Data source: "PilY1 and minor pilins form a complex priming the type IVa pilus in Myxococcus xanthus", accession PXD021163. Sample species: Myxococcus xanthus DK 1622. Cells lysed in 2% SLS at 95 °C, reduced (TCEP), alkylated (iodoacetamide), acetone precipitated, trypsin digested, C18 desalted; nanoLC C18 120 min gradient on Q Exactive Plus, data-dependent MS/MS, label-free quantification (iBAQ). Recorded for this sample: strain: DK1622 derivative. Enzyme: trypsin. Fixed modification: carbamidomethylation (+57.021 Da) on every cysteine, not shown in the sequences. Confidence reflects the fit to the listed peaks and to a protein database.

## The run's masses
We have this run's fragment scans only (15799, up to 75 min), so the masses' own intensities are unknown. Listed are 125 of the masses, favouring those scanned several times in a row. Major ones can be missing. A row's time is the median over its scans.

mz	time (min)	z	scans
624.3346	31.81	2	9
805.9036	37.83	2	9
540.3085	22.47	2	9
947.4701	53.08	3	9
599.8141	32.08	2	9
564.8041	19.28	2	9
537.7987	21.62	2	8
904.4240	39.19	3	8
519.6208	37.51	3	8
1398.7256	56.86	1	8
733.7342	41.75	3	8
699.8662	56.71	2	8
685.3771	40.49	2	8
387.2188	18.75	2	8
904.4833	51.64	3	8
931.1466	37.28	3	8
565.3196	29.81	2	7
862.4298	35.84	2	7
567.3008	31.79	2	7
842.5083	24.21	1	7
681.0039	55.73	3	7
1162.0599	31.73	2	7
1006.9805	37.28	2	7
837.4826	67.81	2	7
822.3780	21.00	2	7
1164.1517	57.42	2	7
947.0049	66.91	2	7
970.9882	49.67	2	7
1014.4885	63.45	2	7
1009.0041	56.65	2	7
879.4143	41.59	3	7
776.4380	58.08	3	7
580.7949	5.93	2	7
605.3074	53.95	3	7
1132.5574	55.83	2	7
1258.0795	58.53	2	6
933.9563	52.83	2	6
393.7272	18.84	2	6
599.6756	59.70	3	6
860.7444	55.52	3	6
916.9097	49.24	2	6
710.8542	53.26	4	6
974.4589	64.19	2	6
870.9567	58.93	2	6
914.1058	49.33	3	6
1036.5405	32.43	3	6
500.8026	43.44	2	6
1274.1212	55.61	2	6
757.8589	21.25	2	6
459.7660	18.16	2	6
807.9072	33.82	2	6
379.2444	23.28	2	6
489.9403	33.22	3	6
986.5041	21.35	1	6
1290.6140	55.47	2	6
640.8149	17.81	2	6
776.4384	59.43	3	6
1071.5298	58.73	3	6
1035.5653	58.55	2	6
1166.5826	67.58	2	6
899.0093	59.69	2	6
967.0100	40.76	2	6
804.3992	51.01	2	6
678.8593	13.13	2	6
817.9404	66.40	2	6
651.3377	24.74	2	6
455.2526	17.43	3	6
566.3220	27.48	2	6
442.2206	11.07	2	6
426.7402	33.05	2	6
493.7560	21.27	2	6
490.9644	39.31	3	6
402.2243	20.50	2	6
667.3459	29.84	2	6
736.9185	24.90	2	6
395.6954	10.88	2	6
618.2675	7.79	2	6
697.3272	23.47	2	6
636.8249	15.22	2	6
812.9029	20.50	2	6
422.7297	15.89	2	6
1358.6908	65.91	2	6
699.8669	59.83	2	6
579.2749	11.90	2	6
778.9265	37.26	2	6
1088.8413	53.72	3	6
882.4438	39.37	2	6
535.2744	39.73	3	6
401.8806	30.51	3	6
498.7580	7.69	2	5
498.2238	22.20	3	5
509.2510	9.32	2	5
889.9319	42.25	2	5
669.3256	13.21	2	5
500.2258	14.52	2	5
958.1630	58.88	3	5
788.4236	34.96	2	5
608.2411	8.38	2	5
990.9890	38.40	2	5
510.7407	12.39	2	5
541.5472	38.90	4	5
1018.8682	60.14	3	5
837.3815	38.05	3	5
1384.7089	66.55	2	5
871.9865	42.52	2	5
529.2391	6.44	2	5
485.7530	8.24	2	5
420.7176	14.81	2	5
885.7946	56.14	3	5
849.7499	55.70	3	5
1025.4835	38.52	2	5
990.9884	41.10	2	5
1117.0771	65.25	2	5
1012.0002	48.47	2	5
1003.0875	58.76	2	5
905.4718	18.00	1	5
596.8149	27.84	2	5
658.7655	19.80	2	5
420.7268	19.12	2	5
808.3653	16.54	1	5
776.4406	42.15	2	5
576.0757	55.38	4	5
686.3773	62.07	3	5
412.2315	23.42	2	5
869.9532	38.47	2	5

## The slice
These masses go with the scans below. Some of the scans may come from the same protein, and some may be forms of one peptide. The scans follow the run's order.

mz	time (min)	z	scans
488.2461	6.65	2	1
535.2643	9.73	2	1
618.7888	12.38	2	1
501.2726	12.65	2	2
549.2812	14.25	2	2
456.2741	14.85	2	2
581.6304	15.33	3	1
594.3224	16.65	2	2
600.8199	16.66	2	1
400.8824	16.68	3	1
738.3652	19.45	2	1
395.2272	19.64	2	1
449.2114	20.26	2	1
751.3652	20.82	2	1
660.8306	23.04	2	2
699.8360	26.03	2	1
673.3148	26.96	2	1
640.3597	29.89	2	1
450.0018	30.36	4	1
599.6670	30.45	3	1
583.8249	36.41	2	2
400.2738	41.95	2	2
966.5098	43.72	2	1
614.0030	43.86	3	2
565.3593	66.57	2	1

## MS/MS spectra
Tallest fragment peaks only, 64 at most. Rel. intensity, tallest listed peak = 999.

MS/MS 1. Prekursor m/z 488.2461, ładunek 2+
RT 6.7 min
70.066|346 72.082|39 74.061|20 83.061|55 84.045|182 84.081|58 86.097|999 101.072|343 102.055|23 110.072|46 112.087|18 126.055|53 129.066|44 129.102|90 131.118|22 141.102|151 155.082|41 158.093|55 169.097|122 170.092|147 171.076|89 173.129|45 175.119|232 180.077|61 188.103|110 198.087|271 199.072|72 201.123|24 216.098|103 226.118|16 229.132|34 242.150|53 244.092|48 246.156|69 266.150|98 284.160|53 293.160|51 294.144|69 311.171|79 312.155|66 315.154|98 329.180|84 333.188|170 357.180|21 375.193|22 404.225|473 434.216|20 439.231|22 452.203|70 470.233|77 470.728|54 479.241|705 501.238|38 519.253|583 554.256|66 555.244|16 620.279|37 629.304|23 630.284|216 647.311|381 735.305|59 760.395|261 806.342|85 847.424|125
Explained peaks:
175.119 → y_1 +R
246.156 → y_2 +A
333.188 → y_3 +S
404.225 → y_4 +A
519.253 → y_5 +D
647.311 → y_6 +Q
760.395 → y_7 +L
847.424 → y_8 +S
216.098 → b_2 +QS
329.180 → b_3 +L
158.093 → y_1-NH3
229.132 → y_2-NH3
501.238 → y_5-H2O
629.304 → y_6-H2O
630.284 → y_6-NH3
315.154 → y_6-H2O²⁺
198.087 → b_2-H2O
199.072 → b_2-NH3
311.171 → b_3-H2O
312.155 → b_3-NH3
439.231 → b_4-H2O
554.256 → b_5-H2O
555.244 → b_5-NH3
101.072 → a_1
188.103 → a_2
479.241 → parent-H2O²⁺
173.129 → int. SL-CO
201.123 → int. SL
242.150 → int. LQ
244.092 → int. QD
357.180 → int. LQD
84.045 → Q-NH3 immonium
86.097 → L/I immonium
112.087 → R-NH3 immonium
Match: QSLQDASAR
Chance of being right: 99%
Other candidates: none found
Protein: Efflux transporter, outer membrane efflux protein (MXAN_3905, Q1D5I8)

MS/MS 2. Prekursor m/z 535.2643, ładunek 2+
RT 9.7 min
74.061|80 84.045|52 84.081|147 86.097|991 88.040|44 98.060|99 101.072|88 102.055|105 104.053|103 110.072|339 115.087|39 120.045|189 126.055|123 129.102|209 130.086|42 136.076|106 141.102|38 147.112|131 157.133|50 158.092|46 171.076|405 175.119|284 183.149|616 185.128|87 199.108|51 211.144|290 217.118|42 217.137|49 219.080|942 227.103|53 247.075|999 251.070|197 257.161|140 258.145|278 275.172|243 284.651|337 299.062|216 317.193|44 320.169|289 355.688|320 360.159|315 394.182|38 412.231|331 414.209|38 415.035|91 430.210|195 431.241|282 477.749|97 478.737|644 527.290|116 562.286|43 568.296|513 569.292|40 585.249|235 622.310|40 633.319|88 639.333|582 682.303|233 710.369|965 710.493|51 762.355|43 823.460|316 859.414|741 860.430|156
Explained peaks:
175.119 → y_1 +R
317.193 → y_3 +AA
568.296 → y_5 +HN
284.651 → y_5²⁺
639.333 → y_6 +A
320.169 → y_6²⁺
710.369 → y_7 +A
355.688 → y_7²⁺
823.460 → y_8 +L
412.231 → y_8²⁺
477.749 → y_9²⁺ +M
247.075 → b_2 +DM
360.159 → b_3 +L
158.092 → y_1-NH3
414.209 → y_4-NH3
622.310 → y_6-NH3
88.040 → a_1
219.080 → a_2
157.133 → int. LA-CO
185.128 → int. LA
394.182 → int. AAHN
86.097 → L/I immonium
104.053 → M immonium
110.072 → H immonium
Match: DMLAAHNAAR
Chance of being right: 99%
Other candidates: none found
Protein: Lipoprotein (MXAN_7108, Q1CWK2)

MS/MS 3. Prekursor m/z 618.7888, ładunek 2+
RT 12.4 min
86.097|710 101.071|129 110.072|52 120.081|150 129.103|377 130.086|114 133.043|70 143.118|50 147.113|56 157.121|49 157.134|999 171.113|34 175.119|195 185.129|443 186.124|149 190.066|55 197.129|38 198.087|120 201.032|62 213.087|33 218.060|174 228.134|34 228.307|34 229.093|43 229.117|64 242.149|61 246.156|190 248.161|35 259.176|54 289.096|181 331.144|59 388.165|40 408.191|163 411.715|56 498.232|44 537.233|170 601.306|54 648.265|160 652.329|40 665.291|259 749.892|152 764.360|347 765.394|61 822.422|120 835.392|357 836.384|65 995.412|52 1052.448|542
Explained peaks:
147.113 → y_1 +K
248.161 → y_2 +T
408.191 → y_3 +C
537.233 → y_4 +E
665.291 → y_5 +Q
764.360 → y_6 +V
835.392 → y_7 +A
1052.448 → y_9 +GC
185.129 → b_2 +AL
242.149 → b_3 +G
129.103 → y_1-H2O
130.086 → y_1-NH3
648.265 → y_5-NH3
157.134 → a_2
143.118 → int. LG-CO
171.113 → int. LG
190.066 → int. GC-CO
218.060 → int. GC
228.134 → int. VQ
289.096 → int. GCA
331.144 → int. LGC
388.165 → int. GCAV
86.097 → L/I immonium
101.071 → Q immonium
133.043 → C(cam) immonium
Match: ALGCAVQECTK
Chance of being right: 99%
Other candidates: none found
Protein: Lipoprotein (MXAN_7108, Q1CWK2)

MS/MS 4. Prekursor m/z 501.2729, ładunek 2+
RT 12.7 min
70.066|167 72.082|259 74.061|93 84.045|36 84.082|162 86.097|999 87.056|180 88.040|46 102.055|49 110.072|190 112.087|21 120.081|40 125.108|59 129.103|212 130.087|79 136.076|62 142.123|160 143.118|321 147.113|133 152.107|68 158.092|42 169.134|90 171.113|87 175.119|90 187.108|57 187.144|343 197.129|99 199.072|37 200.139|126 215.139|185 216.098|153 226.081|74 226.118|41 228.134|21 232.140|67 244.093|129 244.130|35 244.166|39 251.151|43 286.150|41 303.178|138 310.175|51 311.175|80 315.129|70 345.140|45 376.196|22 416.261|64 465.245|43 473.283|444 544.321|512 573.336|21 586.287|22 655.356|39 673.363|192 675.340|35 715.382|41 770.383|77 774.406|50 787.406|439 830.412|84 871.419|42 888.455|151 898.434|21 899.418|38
Explained peaks:
175.119 → y_1 +R
232.140 → y_2 +G
303.178 → y_3 +A
416.261 → y_4 +L
473.283 → y_5 +G
544.321 → y_6 +A
673.363 → y_7 +E
787.406 → y_8 +N
888.455 → y_9 +T
215.139 → b_2 +LT
586.287 → b_6
158.092 → y_1-NH3
286.150 → y_3-NH3
655.356 → y_7-H2O
770.383 → y_8-NH3
197.129 → b_2-H2O
311.175 → b_3-H2O
187.144 → a_2
143.118 → int. GL-CO
171.113 → int. GL
216.098 → int. TN
226.081 → int. NE-H2O
244.093 → int. NE
315.129 → int. NEA
345.140 → int. TNE
74.061 → T immonium
84.045 → E-H2O immonium
86.097 → L/I immonium
87.056 → N immonium
102.055 → E immonium
112.087 → R-NH3 immonium
Match: LTNEAGLAGR
Chance of being right: 99%
Other candidates: none found
Protein: Efflux transporter, outer membrane efflux protein (MXAN_3905, Q1D5I8)

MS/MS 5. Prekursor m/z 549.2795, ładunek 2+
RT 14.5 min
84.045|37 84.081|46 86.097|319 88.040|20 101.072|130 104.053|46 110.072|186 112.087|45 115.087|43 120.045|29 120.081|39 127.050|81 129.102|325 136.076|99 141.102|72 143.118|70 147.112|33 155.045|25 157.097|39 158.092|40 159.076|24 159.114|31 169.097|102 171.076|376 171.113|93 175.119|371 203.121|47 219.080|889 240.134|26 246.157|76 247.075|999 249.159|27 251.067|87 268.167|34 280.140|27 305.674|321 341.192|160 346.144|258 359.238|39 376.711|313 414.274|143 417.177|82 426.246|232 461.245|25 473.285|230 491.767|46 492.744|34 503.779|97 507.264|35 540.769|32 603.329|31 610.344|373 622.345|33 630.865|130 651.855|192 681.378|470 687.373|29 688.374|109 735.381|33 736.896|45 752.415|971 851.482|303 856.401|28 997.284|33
Explained peaks:
175.119 → y_1 +R
246.157 → y_2 +A
359.238 → y_3 +L
473.285 → y_4 +N
610.344 → y_5 +H
305.674 → y_5²⁺
681.378 → y_6 +A
341.192 → y_6²⁺
752.415 → y_7 +A
376.711 → y_7²⁺
851.482 → y_8 +V
426.246 → y_8²⁺
491.767 → y_9²⁺ +M
247.075 → b_2 +DM
346.144 → b_3 +V
417.177 → b_4 +A
158.092 → y_1-NH3
735.381 → y_7-NH3
88.040 → a_1
219.080 → a_2
540.769 → parent-NH3²⁺
143.118 → int. VA-CO
171.113 → int. VA
280.140 → int. AAH
86.097 → L/I immonium
104.053 → M immonium
110.072 → H immonium
112.087 → R-NH3 immonium
Match: DMVAAHNLAR
Chance of being right: 99%
Other candidates: none found
Protein: a variant or close relative of Lipoprotein (MXAN_7108, Q1CWK2)

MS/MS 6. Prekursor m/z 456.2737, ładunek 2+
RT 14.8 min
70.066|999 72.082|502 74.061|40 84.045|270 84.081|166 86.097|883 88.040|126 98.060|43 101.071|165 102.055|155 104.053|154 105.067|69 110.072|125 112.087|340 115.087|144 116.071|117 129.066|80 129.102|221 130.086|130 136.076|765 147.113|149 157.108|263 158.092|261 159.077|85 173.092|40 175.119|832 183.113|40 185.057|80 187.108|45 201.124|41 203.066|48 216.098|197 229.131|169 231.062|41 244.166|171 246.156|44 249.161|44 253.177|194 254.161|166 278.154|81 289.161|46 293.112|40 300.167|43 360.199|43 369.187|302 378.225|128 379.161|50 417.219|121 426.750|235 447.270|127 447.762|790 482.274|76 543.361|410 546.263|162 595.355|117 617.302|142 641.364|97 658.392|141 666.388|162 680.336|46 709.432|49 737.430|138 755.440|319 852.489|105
Explained peaks:
175.119 → y_1 +R
246.156 → y_2 +A
543.361 → y_5 +ILA
658.392 → y_6 +D
755.440 → y_7 +P
378.225 → y_7²⁺
254.161 → b_2 +RP
369.187 → b_3 +D
482.274 → b_4 +I
595.355 → b_5 +L
666.388 → b_6 +A
737.430 → b_7 +A
157.108 → y_1-H2O
158.092 → y_1-NH3
229.131 → y_2-NH3
300.167 → y_3-NH3
641.364 → y_6-NH3
709.432 → a_7
447.270 → parent-H2O²⁺
447.762 → parent-NH3²⁺
70.066 → P immonium
86.097 → L/I immonium
88.040 → D immonium
112.087 → R-NH3 immonium
Match: RPDILAAR
Chance of being right: 99%
Other candidates: none found
Protein: Efflux transporter, outer membrane efflux protein (MXAN_3905, Q1D5I8)

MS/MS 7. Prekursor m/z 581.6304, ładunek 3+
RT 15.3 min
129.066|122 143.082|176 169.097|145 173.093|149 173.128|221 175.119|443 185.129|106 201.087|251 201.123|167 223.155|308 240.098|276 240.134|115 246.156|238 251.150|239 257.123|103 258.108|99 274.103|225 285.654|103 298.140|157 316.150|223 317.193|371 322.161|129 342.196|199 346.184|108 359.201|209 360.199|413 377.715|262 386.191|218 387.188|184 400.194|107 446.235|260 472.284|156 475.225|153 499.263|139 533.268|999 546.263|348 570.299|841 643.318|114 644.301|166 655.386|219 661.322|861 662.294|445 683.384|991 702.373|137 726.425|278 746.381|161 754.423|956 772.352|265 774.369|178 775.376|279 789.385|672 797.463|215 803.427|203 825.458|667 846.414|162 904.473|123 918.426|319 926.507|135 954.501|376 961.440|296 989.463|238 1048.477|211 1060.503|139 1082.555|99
Explained peaks:
175.119 → y_1 +R
246.156 → y_2 +A
317.193 → y_3 +A
446.235 → y_4 +E
533.268 → y_5 +S
661.322 → y_6 +Q
789.385 → y_7 +Q
918.426 → y_8 +E
989.463 → y_9 +A
1060.503 → y_10 +A
400.194 → b_3 +RNE
499.263 → b_4 +V
570.299 → b_5 +A
285.654 → b_5²⁺
683.384 → b_6 +L
342.196 → b_6²⁺
754.423 → b_7 +A
377.715 → b_7²⁺
825.458 → b_8 +A
954.501 → b_9 +E
1082.555 → b_10 +Q
643.318 → y_6-H2O
644.301 → y_6-NH3
322.161 → y_6-H2O²⁺
772.352 → y_7-NH3
386.191 → y_7-H2O²⁺
655.386 → a_6
726.425 → a_7
797.463 → a_8
926.507 → a_9
143.082 → int. AA
173.093 → int. AE-CO
185.129 → int. AL
201.087 → int. AE
240.098 → int. EQ-H2O
257.123 → int. QQ
258.108 → int. EQ
Match: RNEVALAAEQQSEAAR
Chance of being right: 99%
Other candidates: none found
Protein: Efflux transporter, outer membrane efflux protein (MXAN_3905, Q1D5I8)
Probably co-isolated: LSDALDADGQR, charge 2, m/z 580.78; its peaks: b_2 201.123, b_3 316.150, y_3 360.199, b_4 387.188, y_4 475.225, y_5 546.263, y_7 774.369

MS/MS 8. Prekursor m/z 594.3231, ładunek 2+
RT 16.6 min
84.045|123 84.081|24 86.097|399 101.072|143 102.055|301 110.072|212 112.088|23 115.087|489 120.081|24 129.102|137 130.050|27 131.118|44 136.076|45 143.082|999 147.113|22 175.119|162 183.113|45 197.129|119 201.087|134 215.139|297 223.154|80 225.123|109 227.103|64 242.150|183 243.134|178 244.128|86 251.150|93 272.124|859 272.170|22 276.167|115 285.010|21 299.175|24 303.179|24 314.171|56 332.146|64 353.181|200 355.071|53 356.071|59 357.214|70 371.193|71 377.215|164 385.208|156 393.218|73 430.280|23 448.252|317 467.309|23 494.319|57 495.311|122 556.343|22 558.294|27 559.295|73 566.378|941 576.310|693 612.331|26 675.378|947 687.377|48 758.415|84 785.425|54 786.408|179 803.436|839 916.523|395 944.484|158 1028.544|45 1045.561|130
Explained peaks:
175.119 → y_1 +R
276.167 → y_2 +T
377.215 → y_3 +T
448.252 → y_4 +A
576.310 → y_5 +Q
675.378 → y_6 +V
803.436 → y_7 +Q
916.523 → y_8 +L
1045.561 → y_9 +E
143.082 → b_2 +AA
272.124 → b_3 +E
385.208 → b_4 +L
612.331 → b_6 +QV
558.294 → y_5-H2O
785.425 → y_7-H2O
786.408 → y_7-NH3
393.218 → y_7-H2O²⁺
1028.544 → y_9-NH3
115.087 → a_2
244.128 → a_3
357.214 → a_4
201.087 → int. AE
215.139 → int. EL-CO
225.123 → int. EL-H2O
242.150 → int. LQ
243.134 → int. EL
314.171 → int. AEL
353.181 → int. ELQ-H2O
371.193 → int. ELQ
84.045 → E-H2O immonium
86.097 → L/I immonium
101.072 → Q immonium
102.055 → E immonium
112.088 → R-NH3 immonium
Match: AAELQVQATTR
Chance of being right: 99%
Other candidates: none found
Protein: Efflux transporter, outer membrane efflux protein (MXAN_3905, Q1D5I8)

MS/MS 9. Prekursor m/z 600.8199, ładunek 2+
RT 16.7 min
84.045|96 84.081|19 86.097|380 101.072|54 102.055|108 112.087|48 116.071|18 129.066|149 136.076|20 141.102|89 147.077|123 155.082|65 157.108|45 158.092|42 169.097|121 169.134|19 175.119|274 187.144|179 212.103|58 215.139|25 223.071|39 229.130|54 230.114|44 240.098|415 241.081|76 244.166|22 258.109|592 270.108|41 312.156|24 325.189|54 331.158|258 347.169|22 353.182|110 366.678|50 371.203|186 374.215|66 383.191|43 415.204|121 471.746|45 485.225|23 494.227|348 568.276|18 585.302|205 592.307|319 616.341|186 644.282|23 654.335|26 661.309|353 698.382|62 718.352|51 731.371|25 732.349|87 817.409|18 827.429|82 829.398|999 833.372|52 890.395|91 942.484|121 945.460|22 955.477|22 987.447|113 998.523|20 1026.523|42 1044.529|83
Explained peaks:
175.119 → y_1 +R
374.215 → y_3 +QA
616.341 → y_5 +IE
731.371 → y_6 +D
945.460 → y_8 +DV
1044.529 → y_9 +V
371.203 → b_3 +RVD
585.302 → b_5 +VD
698.382 → b_6 +I
827.429 → b_7 +E
955.477 → b_8 +Q
1026.523 → b_9 +A
157.108 → y_1-H2O
158.092 → y_1-NH3
229.130 → y_2-NH3
568.276 → b_5-NH3
998.523 → a_9
592.307 → parent-NH3²⁺
84.045 → E-H2O immonium
86.097 → L/I immonium
101.072 → Q immonium
102.055 → E immonium
112.087 → R-NH3 immonium
Match: RVDVDIEQAR
Chance of being right: 99%
Other candidates: none found
Protein: Efflux transporter, outer membrane efflux protein (MXAN_3905, Q1D5I8)

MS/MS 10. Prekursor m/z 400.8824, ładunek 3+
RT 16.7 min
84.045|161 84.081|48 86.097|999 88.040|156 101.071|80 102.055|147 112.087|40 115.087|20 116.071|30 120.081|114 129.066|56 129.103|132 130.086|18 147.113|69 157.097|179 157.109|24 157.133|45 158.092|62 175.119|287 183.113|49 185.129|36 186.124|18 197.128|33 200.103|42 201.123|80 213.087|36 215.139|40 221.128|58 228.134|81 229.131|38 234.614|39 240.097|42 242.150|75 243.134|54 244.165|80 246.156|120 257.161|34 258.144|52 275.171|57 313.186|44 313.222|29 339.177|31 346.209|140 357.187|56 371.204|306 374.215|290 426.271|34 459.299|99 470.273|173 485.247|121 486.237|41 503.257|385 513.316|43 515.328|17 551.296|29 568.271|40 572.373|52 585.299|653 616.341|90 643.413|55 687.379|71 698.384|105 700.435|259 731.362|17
The same neutral mass as scan 9, at another charge and at about the same time. The peaks in common include scan 9's b_3, b_5, b_6, y_1, y_3, y_5 and y_6.
Explained peaks:
175.119 → y_1 +R
246.156 → y_2 +A
374.215 → y_3 +Q
503.257 → y_4 +E
616.341 → y_5 +I
731.362 → y_6 +D
371.204 → b_3 +RVD
470.273 → b_4 +V
585.299 → b_5 +D
698.384 → b_6 +I
157.109 → y_1-H2O
158.092 → y_1-NH3
229.131 → y_2-NH3
357.187 → y_3-NH3
485.247 → y_4-H2O
120.081 → b_2-NH3²⁺
568.271 → b_5-NH3
200.103 → int. QA
215.139 → int. IE-CO
243.134 → int. IE
84.045 → E-H2O immonium
86.097 → L/I immonium
88.040 → D immonium
101.071 → Q immonium
102.055 → E immonium
112.087 → R-NH3 immonium
Match: RVDVDIEQAR
Chance of being right: 99%
Other candidates: none found
Protein: Efflux transporter, outer membrane efflux protein (MXAN_3905, Q1D5I8)
Probably co-isolated: VGALIAQK, charge 2, m/z 400.26; its peaks: y_1 147.113, b_2 157.097, b_3 228.134, y_2 275.171, y_3 346.209, y_5 572.373, y_6 643.413, y_7 700.435

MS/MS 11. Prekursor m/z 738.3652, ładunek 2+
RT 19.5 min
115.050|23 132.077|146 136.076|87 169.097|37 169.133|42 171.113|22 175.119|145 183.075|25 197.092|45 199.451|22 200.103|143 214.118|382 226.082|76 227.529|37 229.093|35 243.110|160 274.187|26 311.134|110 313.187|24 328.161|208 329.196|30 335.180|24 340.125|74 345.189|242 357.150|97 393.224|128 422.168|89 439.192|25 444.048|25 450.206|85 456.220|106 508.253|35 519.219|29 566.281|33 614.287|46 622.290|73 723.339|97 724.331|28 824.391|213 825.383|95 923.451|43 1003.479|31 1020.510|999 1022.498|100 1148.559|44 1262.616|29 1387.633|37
Explained peaks:
175.119 → y_1 +R
393.224 → y_3 +AF
508.253 → y_4 +D
622.290 → y_5 +N
723.339 → y_6 +T
824.391 → y_7 +T
923.451 → y_8 +V
1020.510 → y_9 +P
1148.559 → y_10 +Q
1262.616 → y_11 +N
214.118 → b_2 +VN
328.161 → b_3 +N
456.220 → b_4 +Q
1003.479 → y_9-NH3
566.281 → y_10-NH3²⁺
197.092 → b_2-NH3
311.134 → b_3-NH3
439.192 → b_4-NH3
229.093 → int. NN
243.110 → int. NQ
357.150 → int. NNQ
Match: VNNQPVTTNDAFR
Chance of being right: 99%
Other candidates: none found
Protein: Peptidase, S1C (Protease Do) subfamily (MXAN_4433, Q1D419)

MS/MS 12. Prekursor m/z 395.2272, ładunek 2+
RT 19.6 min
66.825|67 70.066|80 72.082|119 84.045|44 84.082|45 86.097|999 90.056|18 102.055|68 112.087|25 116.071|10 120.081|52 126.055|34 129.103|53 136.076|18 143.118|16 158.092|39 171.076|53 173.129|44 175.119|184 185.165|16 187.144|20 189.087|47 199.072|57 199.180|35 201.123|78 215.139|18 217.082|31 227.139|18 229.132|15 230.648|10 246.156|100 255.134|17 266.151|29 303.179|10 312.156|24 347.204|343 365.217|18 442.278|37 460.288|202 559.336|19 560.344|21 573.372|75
Explained peaks:
175.119 → y_1 +R
246.156 → y_2 +A
347.204 → y_3 +T
460.288 → y_4 +L
230.648 → y_4²⁺
573.372 → y_5 +L
217.082 → b_2 +ES
158.092 → y_1-NH3
229.132 → y_2-NH3
442.278 → y_4-H2O
199.072 → b_2-H2O
312.156 → b_3-H2O
102.055 → a_1
189.087 → a_2
173.129 → int. SL-CO
187.144 → int. LT-CO
201.123 → int. SL
215.139 → int. LT
84.045 → E-H2O immonium
86.097 → L/I immonium
112.087 → R-NH3 immonium
Match: ESLLTAR
Chance of being right: 98%
Other candidates: none found
Protein: Peptidase, S1C (Protease Do) subfamily (MXAN_4433, Q1D419)

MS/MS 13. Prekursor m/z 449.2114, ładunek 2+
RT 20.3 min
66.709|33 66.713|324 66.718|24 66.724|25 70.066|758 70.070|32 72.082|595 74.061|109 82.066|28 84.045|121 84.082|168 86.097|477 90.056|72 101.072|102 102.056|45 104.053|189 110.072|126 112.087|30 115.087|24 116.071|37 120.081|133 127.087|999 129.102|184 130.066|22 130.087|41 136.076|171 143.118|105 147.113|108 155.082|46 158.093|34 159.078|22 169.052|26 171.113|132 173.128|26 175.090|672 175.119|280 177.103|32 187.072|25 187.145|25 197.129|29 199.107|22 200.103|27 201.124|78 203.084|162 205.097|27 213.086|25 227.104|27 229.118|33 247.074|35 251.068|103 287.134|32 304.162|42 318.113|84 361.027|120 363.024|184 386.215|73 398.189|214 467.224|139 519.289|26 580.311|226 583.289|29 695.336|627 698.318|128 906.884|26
Explained peaks:
175.119 → y_1 +R
304.162 → y_2 +E
467.224 → y_3 +Y
580.311 → y_4 +L
695.336 → y_5 +D
203.084 → b_2 +AM
318.113 → b_3 +D
158.093 → y_1-NH3
287.134 → y_2-NH3
175.090 → a_2
84.045 → E-H2O immonium
86.097 → L/I immonium
102.056 → E immonium
104.053 → M immonium
112.087 → R-NH3 immonium
136.076 → Y immonium
Match: AMDLYER
Chance of being right: 99%
Other candidates: none found
Protein: Oxidase, FAD binding (MXAN_1676, Q1DBP5)

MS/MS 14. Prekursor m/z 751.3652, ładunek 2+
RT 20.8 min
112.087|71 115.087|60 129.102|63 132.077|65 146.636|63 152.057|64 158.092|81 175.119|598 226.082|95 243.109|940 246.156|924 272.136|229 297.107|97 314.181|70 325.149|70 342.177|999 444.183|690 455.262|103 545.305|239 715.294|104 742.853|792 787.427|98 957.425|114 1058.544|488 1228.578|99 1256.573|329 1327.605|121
Explained peaks:
175.119 → y_1 +R
246.156 → y_2 +A
545.305 → y_5 +AVE
787.427 → y_7 +LE
1058.544 → y_10 +AAE
272.136 → b_2 +RD
444.183 → b_4 +GD
715.294 → b_7 +AAE
957.425 → b_9 +LE
1256.573 → b_12 +AVE
1327.605 → b_13 +A
158.092 → y_1-NH3
1228.578 → a_12
742.853 → parent-NH3²⁺
112.087 → R-NH3 immonium
Match: RDGDAAELEAVEAR
Chance of being right: 90%
Other candidates: none found
Protein: Efflux transporter, outer membrane efflux protein (MXAN_3905, Q1D5I8)

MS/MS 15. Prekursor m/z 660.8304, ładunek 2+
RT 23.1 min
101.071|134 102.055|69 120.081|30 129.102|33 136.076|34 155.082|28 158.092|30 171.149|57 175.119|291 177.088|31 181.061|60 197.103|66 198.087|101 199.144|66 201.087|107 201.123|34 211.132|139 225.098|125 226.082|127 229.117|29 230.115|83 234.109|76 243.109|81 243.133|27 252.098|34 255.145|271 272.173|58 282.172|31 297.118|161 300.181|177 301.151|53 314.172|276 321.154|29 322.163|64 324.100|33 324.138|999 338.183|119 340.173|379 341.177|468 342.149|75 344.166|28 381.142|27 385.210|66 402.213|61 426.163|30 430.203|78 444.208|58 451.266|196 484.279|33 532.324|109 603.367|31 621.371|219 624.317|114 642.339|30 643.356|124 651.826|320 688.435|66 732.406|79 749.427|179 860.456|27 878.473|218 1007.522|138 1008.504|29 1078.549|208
Explained peaks:
175.119 → y_1 +R
338.183 → y_2 +Y
451.266 → y_3 +L
621.371 → y_5 +GI
749.427 → y_6 +Q
878.473 → y_7 +E
1007.522 → y_8 +E
1078.549 → y_9 +A
243.109 → b_2 +QN
158.092 → y_1-NH3
321.154 → y_2-NH3
732.406 → y_6-NH3
860.456 → y_7-H2O
225.098 → b_2-H2O
226.082 → b_2-NH3
297.118 → b_3-NH3
426.163 → b_4-NH3
101.071 → a_1
651.826 → parent-H2O²⁺
102.055 → E immonium
136.076 → Y immonium
Match: QNAEEQGILYR
Chance of being right: 99%
Other candidates: none found
Protein: Efflux transporter, outer membrane efflux protein (MXAN_3905, Q1D5I8)

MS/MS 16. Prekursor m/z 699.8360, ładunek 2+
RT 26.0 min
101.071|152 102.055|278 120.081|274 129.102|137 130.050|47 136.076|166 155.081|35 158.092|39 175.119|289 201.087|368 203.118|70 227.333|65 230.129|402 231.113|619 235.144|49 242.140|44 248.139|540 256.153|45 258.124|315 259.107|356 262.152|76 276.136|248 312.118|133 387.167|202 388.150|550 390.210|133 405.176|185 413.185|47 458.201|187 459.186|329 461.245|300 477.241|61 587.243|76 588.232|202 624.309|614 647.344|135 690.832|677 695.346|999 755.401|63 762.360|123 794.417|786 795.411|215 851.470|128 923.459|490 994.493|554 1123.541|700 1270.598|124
Explained peaks:
175.119 → y_1 +R
262.152 → y_2 +S
390.210 → y_3 +Q
461.245 → y_4 +A
624.309 → y_5 +Y
695.346 → y_6 +A
794.417 → y_7 +V
923.459 → y_8 +E
994.493 → y_9 +A
1123.541 → y_10 +E
1270.598 → y_11 +F
276.136 → b_2 +QF
405.176 → b_3 +E
158.092 → y_1-NH3
258.124 → b_2-H2O
259.107 → b_2-NH3
387.167 → b_3-H2O
388.150 → b_3-NH3
458.201 → b_4-H2O
459.186 → b_4-NH3
587.243 → b_5-H2O
588.232 → b_5-NH3
101.071 → a_1
248.139 → a_2
690.832 → parent-H2O²⁺
201.087 → int. EA
102.055 → E immonium
120.081 → F immonium
136.076 → Y immonium
Match: QFEAEVAYAQSR
Chance of being right: 99%
Other candidates: none found
Protein: Efflux transporter, outer membrane efflux protein (MXAN_3905, Q1D5I8)

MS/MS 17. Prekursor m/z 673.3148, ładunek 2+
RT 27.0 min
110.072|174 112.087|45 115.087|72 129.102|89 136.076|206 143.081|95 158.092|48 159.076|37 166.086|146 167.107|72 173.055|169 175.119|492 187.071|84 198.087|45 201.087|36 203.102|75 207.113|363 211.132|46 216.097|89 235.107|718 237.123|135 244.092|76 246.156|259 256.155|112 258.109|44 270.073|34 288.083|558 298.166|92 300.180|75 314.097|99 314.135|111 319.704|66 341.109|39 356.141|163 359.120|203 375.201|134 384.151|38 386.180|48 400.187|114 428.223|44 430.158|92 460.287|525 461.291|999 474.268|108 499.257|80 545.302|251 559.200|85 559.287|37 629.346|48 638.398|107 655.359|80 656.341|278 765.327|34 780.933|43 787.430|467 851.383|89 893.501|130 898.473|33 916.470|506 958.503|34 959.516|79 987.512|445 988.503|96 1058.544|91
Compared with scan 14, the neutral mass is about 156.10 Da lighter. Recurring here: scan 14's y_1, y_2, y_5, y_7 and y_10. Moved by the same mass: that scan's b_4 to 288.083 (b_3 here), b_7 to 559.200 (b_6 here).
Explained peaks:
175.119 → y_1 +R
246.156 → y_2 +A
375.201 → y_3 +E
474.268 → y_4 +V
545.302 → y_5 +A
787.430 → y_7 +LE
916.470 → y_8 +E
987.512 → y_9 +A
1058.544 → y_10 +A
173.055 → b_2 +DG
288.083 → b_3 +D
359.120 → b_4 +A
430.158 → b_5 +A
559.200 → b_6 +E
158.092 → y_1-NH3
656.341 → y_6-H2O
270.073 → b_3-H2O
341.109 → b_4-H2O
115.087 → int. AA-CO
143.081 → int. AA
159.076 → int. DA-CO
187.071 → int. DA
201.087 → int. AE
244.092 → int. GDA
258.109 → int. DAA
112.087 → R-NH3 immonium
Match: DGDAAELEAVEAR
Chance of being right: 99%
Other candidates: none found
Protein: Efflux transporter, outer membrane efflux protein (MXAN_3905, Q1D5I8)

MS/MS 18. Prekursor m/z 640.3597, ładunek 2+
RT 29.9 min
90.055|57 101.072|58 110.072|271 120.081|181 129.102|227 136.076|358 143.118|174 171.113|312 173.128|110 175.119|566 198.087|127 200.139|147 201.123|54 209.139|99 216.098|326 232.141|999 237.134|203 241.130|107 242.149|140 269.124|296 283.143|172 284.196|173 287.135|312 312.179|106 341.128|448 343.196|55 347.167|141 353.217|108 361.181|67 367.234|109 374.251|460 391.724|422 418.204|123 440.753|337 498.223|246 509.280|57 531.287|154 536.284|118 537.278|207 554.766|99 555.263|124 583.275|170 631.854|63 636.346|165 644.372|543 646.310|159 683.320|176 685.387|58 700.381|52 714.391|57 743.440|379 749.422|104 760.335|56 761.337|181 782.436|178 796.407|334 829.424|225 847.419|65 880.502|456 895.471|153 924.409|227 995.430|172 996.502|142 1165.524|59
Explained peaks:
175.119 → y_1 +R
232.141 → y_2 +G
347.167 → y_3 +D
418.204 → y_4 +A
531.287 → y_5 +L
644.372 → y_6 +I
743.440 → y_7 +V
880.502 → y_8 +H
440.753 → y_8²⁺
216.098 → b_3 +GAS
287.135 → b_4 +A
537.278 → b_6 +IH
636.346 → b_7 +V
749.422 → b_8 +I
198.087 → b_3-H2O
269.124 → b_4-H2O
101.072 → a_2
509.280 → a_6
209.139 → int. HV-CO
237.134 → int. HV
343.196 → int. ASAI
110.072 → H immonium
Match: GASAIHVILADGR
Chance of being right: 99%
Other candidates: none found
Protein: Peptidase, S1C (Protease Do) subfamily (MXAN_4433, Q1D419)

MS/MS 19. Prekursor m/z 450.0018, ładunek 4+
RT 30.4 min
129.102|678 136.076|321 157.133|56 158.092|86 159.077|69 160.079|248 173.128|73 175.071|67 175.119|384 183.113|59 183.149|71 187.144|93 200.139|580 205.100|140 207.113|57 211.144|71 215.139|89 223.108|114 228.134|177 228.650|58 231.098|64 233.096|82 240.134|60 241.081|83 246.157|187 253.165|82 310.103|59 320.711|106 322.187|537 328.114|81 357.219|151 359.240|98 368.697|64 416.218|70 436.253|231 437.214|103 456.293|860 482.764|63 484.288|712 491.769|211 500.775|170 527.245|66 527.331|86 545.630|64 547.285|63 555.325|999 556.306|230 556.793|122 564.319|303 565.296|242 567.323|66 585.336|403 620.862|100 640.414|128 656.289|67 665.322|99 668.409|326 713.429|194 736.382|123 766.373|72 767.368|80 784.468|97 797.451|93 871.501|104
Explained peaks:
175.119 → y_1 +R
246.157 → y_2 +A
359.240 → y_3 +L
456.293 → y_4 +P
228.650 → y_4²⁺
585.336 → y_5 +E
713.429 → y_6 +K
357.219 → y_6²⁺
784.468 → y_7 +A
871.501 → y_8 +S
436.253 → y_8²⁺
500.775 → y_9²⁺ +E
565.296 → y_10²⁺ +E
484.288 → b_4
555.325 → b_5 +A
668.409 → b_6 +L
797.451 → b_7 +E
158.092 → y_1-NH3
567.323 → y_5-H2O
491.769 → y_9-H2O²⁺
253.165 → b_2-NH3
527.331 → a_5
640.414 → a_6
159.077 → int. SA
183.149 → int. PL-CO
200.139 → int. AK
211.144 → int. PL
Match: LRVDALEESAKEPLAR
Chance of being right: 99%
Other candidates: none found
Protein: Efflux transporter, outer membrane efflux protein (MXAN_3905, Q1D5I8)

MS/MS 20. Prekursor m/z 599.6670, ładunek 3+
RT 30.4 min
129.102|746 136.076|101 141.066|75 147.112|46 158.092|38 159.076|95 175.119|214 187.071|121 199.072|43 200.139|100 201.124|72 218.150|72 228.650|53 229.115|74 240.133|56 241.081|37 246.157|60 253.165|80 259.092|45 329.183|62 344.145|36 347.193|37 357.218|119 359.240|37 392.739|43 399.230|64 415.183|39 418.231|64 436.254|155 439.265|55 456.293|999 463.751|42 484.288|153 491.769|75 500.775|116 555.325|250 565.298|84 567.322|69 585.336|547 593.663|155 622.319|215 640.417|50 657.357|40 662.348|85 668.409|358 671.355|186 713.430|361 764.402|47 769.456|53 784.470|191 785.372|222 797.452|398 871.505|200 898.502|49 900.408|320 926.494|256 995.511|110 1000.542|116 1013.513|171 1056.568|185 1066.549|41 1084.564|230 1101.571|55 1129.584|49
Same neutral mass as scan 19, in a different charge state and at about the same time. The peaks in common include scan 19's y_5, y_6, y_6²⁺, y_7, y_8, y_8²⁺, y_9²⁺ and y_10²⁺.
Explained peaks:
175.119 → y_1 +R
246.157 → y_2 +A
359.240 → y_3 +L
456.293 → y_4 +P
228.650 → y_4²⁺
585.336 → y_5 +E
713.430 → y_6 +K
357.218 → y_6²⁺
784.470 → y_7 +A
392.739 → y_7²⁺
871.505 → y_8 +S
436.254 → y_8²⁺
1000.542 → y_9 +E
500.775 → y_9²⁺
1129.584 → y_10 +E
565.298 → y_10²⁺
657.357 → y_12²⁺ +AL
764.402 → y_14²⁺ +VD
484.288 → b_4
555.325 → b_5 +A
668.409 → b_6 +L
797.452 → b_7 +E
399.230 → b_7²⁺
926.494 → b_8 +E
463.751 → b_8²⁺
1084.564 → b_10 +SA
671.355 → b_12²⁺ +KE
158.092 → y_1-NH3
439.265 → y_4-NH3
567.322 → y_5-H2O
491.769 → y_9-H2O²⁺
253.165 → b_2-NH3
995.511 → b_9-H2O
1066.549 → b_10-H2O
662.348 → b_12-H2O²⁺
640.417 → a_6
769.456 → a_7
898.502 → a_8
1056.568 → a_10
593.663 → parent-H2O³⁺
141.066 → int. SA-H2O
159.076 → int. SA
187.071 → int. DA
200.139 → int. AK
241.081 → int. EE-H2O
259.092 → int. EE
329.183 → int. AKE
Match: LRVDALEESAKEPLAR
Chance of being right: 99%
Other candidates: none found
Protein: Efflux transporter, outer membrane efflux protein (MXAN_3905, Q1D5I8)

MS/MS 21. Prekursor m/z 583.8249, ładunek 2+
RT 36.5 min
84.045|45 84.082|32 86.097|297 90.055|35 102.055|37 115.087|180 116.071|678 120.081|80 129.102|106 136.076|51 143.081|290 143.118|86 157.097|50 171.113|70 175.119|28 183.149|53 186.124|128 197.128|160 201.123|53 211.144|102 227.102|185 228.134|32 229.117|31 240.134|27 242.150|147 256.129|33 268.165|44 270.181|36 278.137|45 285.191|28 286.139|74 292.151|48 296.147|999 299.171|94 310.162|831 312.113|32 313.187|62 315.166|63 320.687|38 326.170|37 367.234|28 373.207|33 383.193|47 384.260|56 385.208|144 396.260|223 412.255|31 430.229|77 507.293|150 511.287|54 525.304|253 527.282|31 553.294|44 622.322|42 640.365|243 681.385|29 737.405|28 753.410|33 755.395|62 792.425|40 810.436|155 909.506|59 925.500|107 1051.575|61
Explained peaks:
116.071 → y_1 +P
373.207 → y_3 +KE
430.229 → y_4 +G
640.365 → y_6 +PL
320.687 → y_6²⁺
755.395 → y_7 +D
925.500 → y_9 +GL
143.081 → b_2 +AA
242.150 → b_3 +V
299.171 → b_4 +G
412.255 → b_5 +L
527.282 → b_6 +D
1051.575 → b_11
227.102 → y_2-H2O
525.304 → y_5-H2O
115.087 → a_2
384.260 → a_5
228.134 → int. AVG
268.165 → int. PLG
270.181 → int. VGL
286.139 → int. GLD
315.166 → int. GKE
326.170 → int. LDP
383.193 → int. GLDP
385.208 → int. VGLD
396.260 → int. PLGK
84.045 → E-H2O immonium
84.082 → K-NH3 immonium
86.097 → L/I immonium
102.055 → E immonium
Match: AAVGLDPLGKEP
Chance of being right: 99%
Other candidates: none found
Protein: Efflux transporter, outer membrane efflux protein (MXAN_3905, Q1D5I8)

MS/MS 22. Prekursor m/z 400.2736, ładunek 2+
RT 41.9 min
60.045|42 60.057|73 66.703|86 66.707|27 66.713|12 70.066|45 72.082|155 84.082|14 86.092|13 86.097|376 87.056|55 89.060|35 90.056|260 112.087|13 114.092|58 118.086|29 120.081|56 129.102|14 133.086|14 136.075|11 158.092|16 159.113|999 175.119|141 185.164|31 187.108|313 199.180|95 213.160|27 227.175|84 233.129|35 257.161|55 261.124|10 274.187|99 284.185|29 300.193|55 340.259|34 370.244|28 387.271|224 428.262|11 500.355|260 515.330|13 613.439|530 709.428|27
Explained peaks:
175.119 → y_1 +R
274.187 → y_2 +V
387.271 → y_3 +L
500.355 → y_4 +L
613.439 → y_5 +L
187.108 → b_2 +SV
300.193 → b_3 +L
158.092 → y_1-NH3
257.161 → y_2-NH3
370.244 → y_3-NH3
60.045 → a_1
159.113 → a_2
185.164 → int. VL-CO
199.180 → int. LL-CO
213.160 → int. VL
227.175 → int. LL
340.259 → int. LLL
72.082 → V immonium
86.097 → L/I immonium
112.087 → R-NH3 immonium
Match: SVLLLVR
Chance of being right: 99%
Other candidates: none found
Protein: Peptidase, S1C (Protease Do) subfamily (MXAN_4433, Q1D419)

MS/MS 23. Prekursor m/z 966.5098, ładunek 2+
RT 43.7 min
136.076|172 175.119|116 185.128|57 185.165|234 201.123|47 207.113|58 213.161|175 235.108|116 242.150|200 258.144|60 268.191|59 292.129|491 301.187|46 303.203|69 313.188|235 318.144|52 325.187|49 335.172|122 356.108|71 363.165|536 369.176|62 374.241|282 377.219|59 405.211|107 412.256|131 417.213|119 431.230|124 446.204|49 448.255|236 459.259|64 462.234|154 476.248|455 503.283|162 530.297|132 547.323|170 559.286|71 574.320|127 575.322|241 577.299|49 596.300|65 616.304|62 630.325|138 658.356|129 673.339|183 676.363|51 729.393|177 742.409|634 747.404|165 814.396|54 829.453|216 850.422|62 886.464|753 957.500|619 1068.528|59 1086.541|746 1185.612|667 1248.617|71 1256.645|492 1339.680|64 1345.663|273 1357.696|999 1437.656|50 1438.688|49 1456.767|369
Explained peaks:
303.203 → y_3 +GVK
374.241 → y_4 +A
503.283 → y_5 +E
574.320 → y_6 +A
742.409 → y_8 +PA
886.464 → y_10 +GS
957.500 → y_11 +A
1086.541 → y_12 +E
1185.612 → y_13 +V
1256.645 → y_14 +A
1357.696 → y_15 +T
1456.767 → y_16 +V
235.108 → b_2 +AY
292.129 → b_3 +G
363.165 → b_4 +A
476.248 → b_5 +L
575.322 → b_6 +V
676.363 → b_7 +T
747.404 → b_8 +A
1068.528 → y_12-H2O
1339.680 → y_15-H2O
658.356 → b_7-H2O
729.393 → b_8-H2O
207.113 → a_2
335.172 → a_4
448.255 → a_5
547.323 → a_6
185.128 → int. AL
185.165 → int. LV-CO
201.123 → int. VT
213.161 → int. LV
242.150 → int. GAL
369.176 → int. PAAE
405.211 → int. YGAL
136.076 → Y immonium
Match: AYGALVTAVEAGSPAAEAGVK
Chance of being right: 99%
Other candidates: none found
Protein: Peptidase, S1C (Protease Do) subfamily (MXAN_4433, Q1D419)

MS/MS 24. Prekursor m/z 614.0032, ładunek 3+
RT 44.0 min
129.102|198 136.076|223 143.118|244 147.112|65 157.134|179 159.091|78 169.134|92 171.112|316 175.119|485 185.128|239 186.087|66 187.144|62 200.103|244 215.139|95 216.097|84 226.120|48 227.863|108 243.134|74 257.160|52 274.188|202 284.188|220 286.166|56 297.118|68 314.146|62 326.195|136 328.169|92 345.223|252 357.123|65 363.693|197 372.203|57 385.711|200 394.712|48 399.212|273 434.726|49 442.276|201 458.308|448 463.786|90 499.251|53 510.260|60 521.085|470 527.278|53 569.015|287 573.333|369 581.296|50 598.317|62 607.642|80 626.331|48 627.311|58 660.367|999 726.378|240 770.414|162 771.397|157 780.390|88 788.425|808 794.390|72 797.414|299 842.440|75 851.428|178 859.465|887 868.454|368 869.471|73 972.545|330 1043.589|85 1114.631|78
Explained peaks:
175.119 → y_1 +R
274.188 → y_2 +V
345.223 → y_3 +A
458.308 → y_4 +L
573.333 → y_5 +D
660.367 → y_6 +S
788.425 → y_7 +Q
394.712 → y_7²⁺
859.465 → y_8 +A
972.545 → y_9 +L
1043.589 → y_10 +A
1114.631 → y_11 +A
171.112 → b_2 +VA
527.278 → b_5 +LEN
598.317 → b_6 +A
726.378 → b_7 +Q
797.414 → b_8 +A
868.454 → b_9 +A
257.160 → y_2-NH3
770.414 → y_7-H2O
771.397 → y_7-NH3
385.711 → y_7-H2O²⁺
842.440 → y_8-NH3
510.260 → b_5-NH3
581.296 → b_6-NH3
780.390 → b_8-NH3
851.428 → b_9-NH3
143.118 → a_2
157.134 → int. AL-CO
185.128 → int. AL
186.087 → int. NA
200.103 → int. AQ
215.139 → int. LE-CO
216.097 → int. QS
243.134 → int. LE
314.146 → int. NAQ
Match: VALENAQAALAQSDLAVR
Chance of being right: 99%
Other candidates: none found
Protein: Efflux transporter, outer membrane efflux protein (MXAN_3905, Q1D5I8)

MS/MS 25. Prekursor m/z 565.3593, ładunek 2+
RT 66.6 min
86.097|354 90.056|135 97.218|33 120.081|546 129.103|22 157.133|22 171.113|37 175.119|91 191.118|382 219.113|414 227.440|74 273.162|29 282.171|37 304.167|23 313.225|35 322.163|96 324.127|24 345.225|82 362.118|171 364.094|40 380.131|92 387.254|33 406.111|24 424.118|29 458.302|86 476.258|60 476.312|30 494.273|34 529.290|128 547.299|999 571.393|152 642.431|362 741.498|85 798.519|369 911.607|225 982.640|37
Explained peaks:
175.119 → y_1 +R
345.225 → y_3 +GL
571.393 → y_5 +LL
642.431 → y_6 +A
741.498 → y_7 +V
798.519 → y_8 +G
911.607 → y_9 +L
982.640 → y_10 +A
219.113 → b_2 +FA
191.118 → a_2
171.113 → int. LG
86.097 → L/I immonium
120.081 → F immonium
Match: FALGVALLGLR
Chance of being right: 99%
Other candidates: none found
Protein: Efflux transporter, outer membrane efflux protein (MXAN_3905, Q1D5I8)

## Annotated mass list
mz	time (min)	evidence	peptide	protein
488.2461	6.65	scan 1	QSLQDASAR	Efflux transporter, outer membrane efflux protein (Q1D5I8)
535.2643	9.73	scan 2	DMLAAHNAAR	Lipoprotein (Q1CWK2)
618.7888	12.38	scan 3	ALGCAVQECTK	Lipoprotein (Q1CWK2)
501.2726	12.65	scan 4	LTNEAGLAGR	Efflux transporter, outer membrane efflux protein (Q1D5I8)
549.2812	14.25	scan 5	DMVAAHNLAR	a variant or close relative of Lipoprotein (Q1CWK2)
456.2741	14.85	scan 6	RPDILAAR	Efflux transporter, outer membrane efflux protein (Q1D5I8)
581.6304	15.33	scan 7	RNEVALAAEQQSEAAR	Efflux transporter, outer membrane efflux protein (Q1D5I8)
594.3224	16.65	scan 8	AAELQVQATTR	Efflux transporter, outer membrane efflux protein (Q1D5I8)
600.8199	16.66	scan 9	RVDVDIEQAR	Efflux transporter, outer membrane efflux protein (Q1D5I8)
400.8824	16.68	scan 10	RVDVDIEQAR	Efflux transporter, outer membrane efflux protein (Q1D5I8)
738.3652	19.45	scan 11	VNNQPVTTNDAFR	Peptidase, S1C (Protease Do) subfamily (Q1D419)
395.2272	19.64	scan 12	ESLLTAR	Peptidase, S1C (Protease Do) subfamily (Q1D419)
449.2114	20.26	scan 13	AMDLYER	Oxidase, FAD binding (Q1DBP5)
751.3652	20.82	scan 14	RDGDAAELEAVEAR	Efflux transporter, outer membrane efflux protein (Q1D5I8)
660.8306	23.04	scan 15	QNAEEQGILYR	Efflux transporter, outer membrane efflux protein (Q1D5I8)
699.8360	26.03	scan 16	QFEAEVAYAQSR	Efflux transporter, outer membrane efflux protein (Q1D5I8)
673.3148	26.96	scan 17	DGDAAELEAVEAR	Efflux transporter, outer membrane efflux protein (Q1D5I8)
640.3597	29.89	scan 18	GASAIHVILADGR	Peptidase, S1C (Protease Do) subfamily (Q1D419)
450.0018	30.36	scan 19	LRVDALEESAKEPLAR	Efflux transporter, outer membrane efflux protein (Q1D5I8)
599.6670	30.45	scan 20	LRVDALEESAKEPLAR	Efflux transporter, outer membrane efflux protein (Q1D5I8)
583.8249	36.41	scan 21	AAVGLDPLGKEP	Efflux transporter, outer membrane efflux protein (Q1D5I8)
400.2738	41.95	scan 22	SVLLLVR	Peptidase, S1C (Protease Do) subfamily (Q1D419)
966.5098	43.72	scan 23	AYGALVTAVEAGSPAAEAGVK	Peptidase, S1C (Protease Do) subfamily (Q1D419)
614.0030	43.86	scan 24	VALENAQAALAQSDLAVR	Efflux transporter, outer membrane efflux protein (Q1D5I8)
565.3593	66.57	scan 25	FALGVALLGLR	Efflux transporter, outer membrane efflux protein (Q1D5I8)

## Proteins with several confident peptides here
- Scans 1, 4, 6, 7, 8, 9, 10, 14, 15, 16, 17, 19, 20, 21, 24 and 25: 14 peptides of Efflux transporter, outer membrane efflux protein (MXAN_3905, Q1D5I8). These scans cover residues 73-88, 156-169, 202-210, 289-312, 325-334, 367-405, 409-419 and 435-469 of its 469 residues.
- Scans 2, 3 and 5: 3 peptides of Lipoprotein (MXAN_7108, Q1CWK2) or of its close relatives.
- Scans 11, 12, 18, 22 and 23: 5 peptides of Peptidase, S1C (Protease Do) subfamily (MXAN_4433, Q1D419). These scans cover residues 103-115, 278-298, 399-418 and 422-428 of its 448 residues.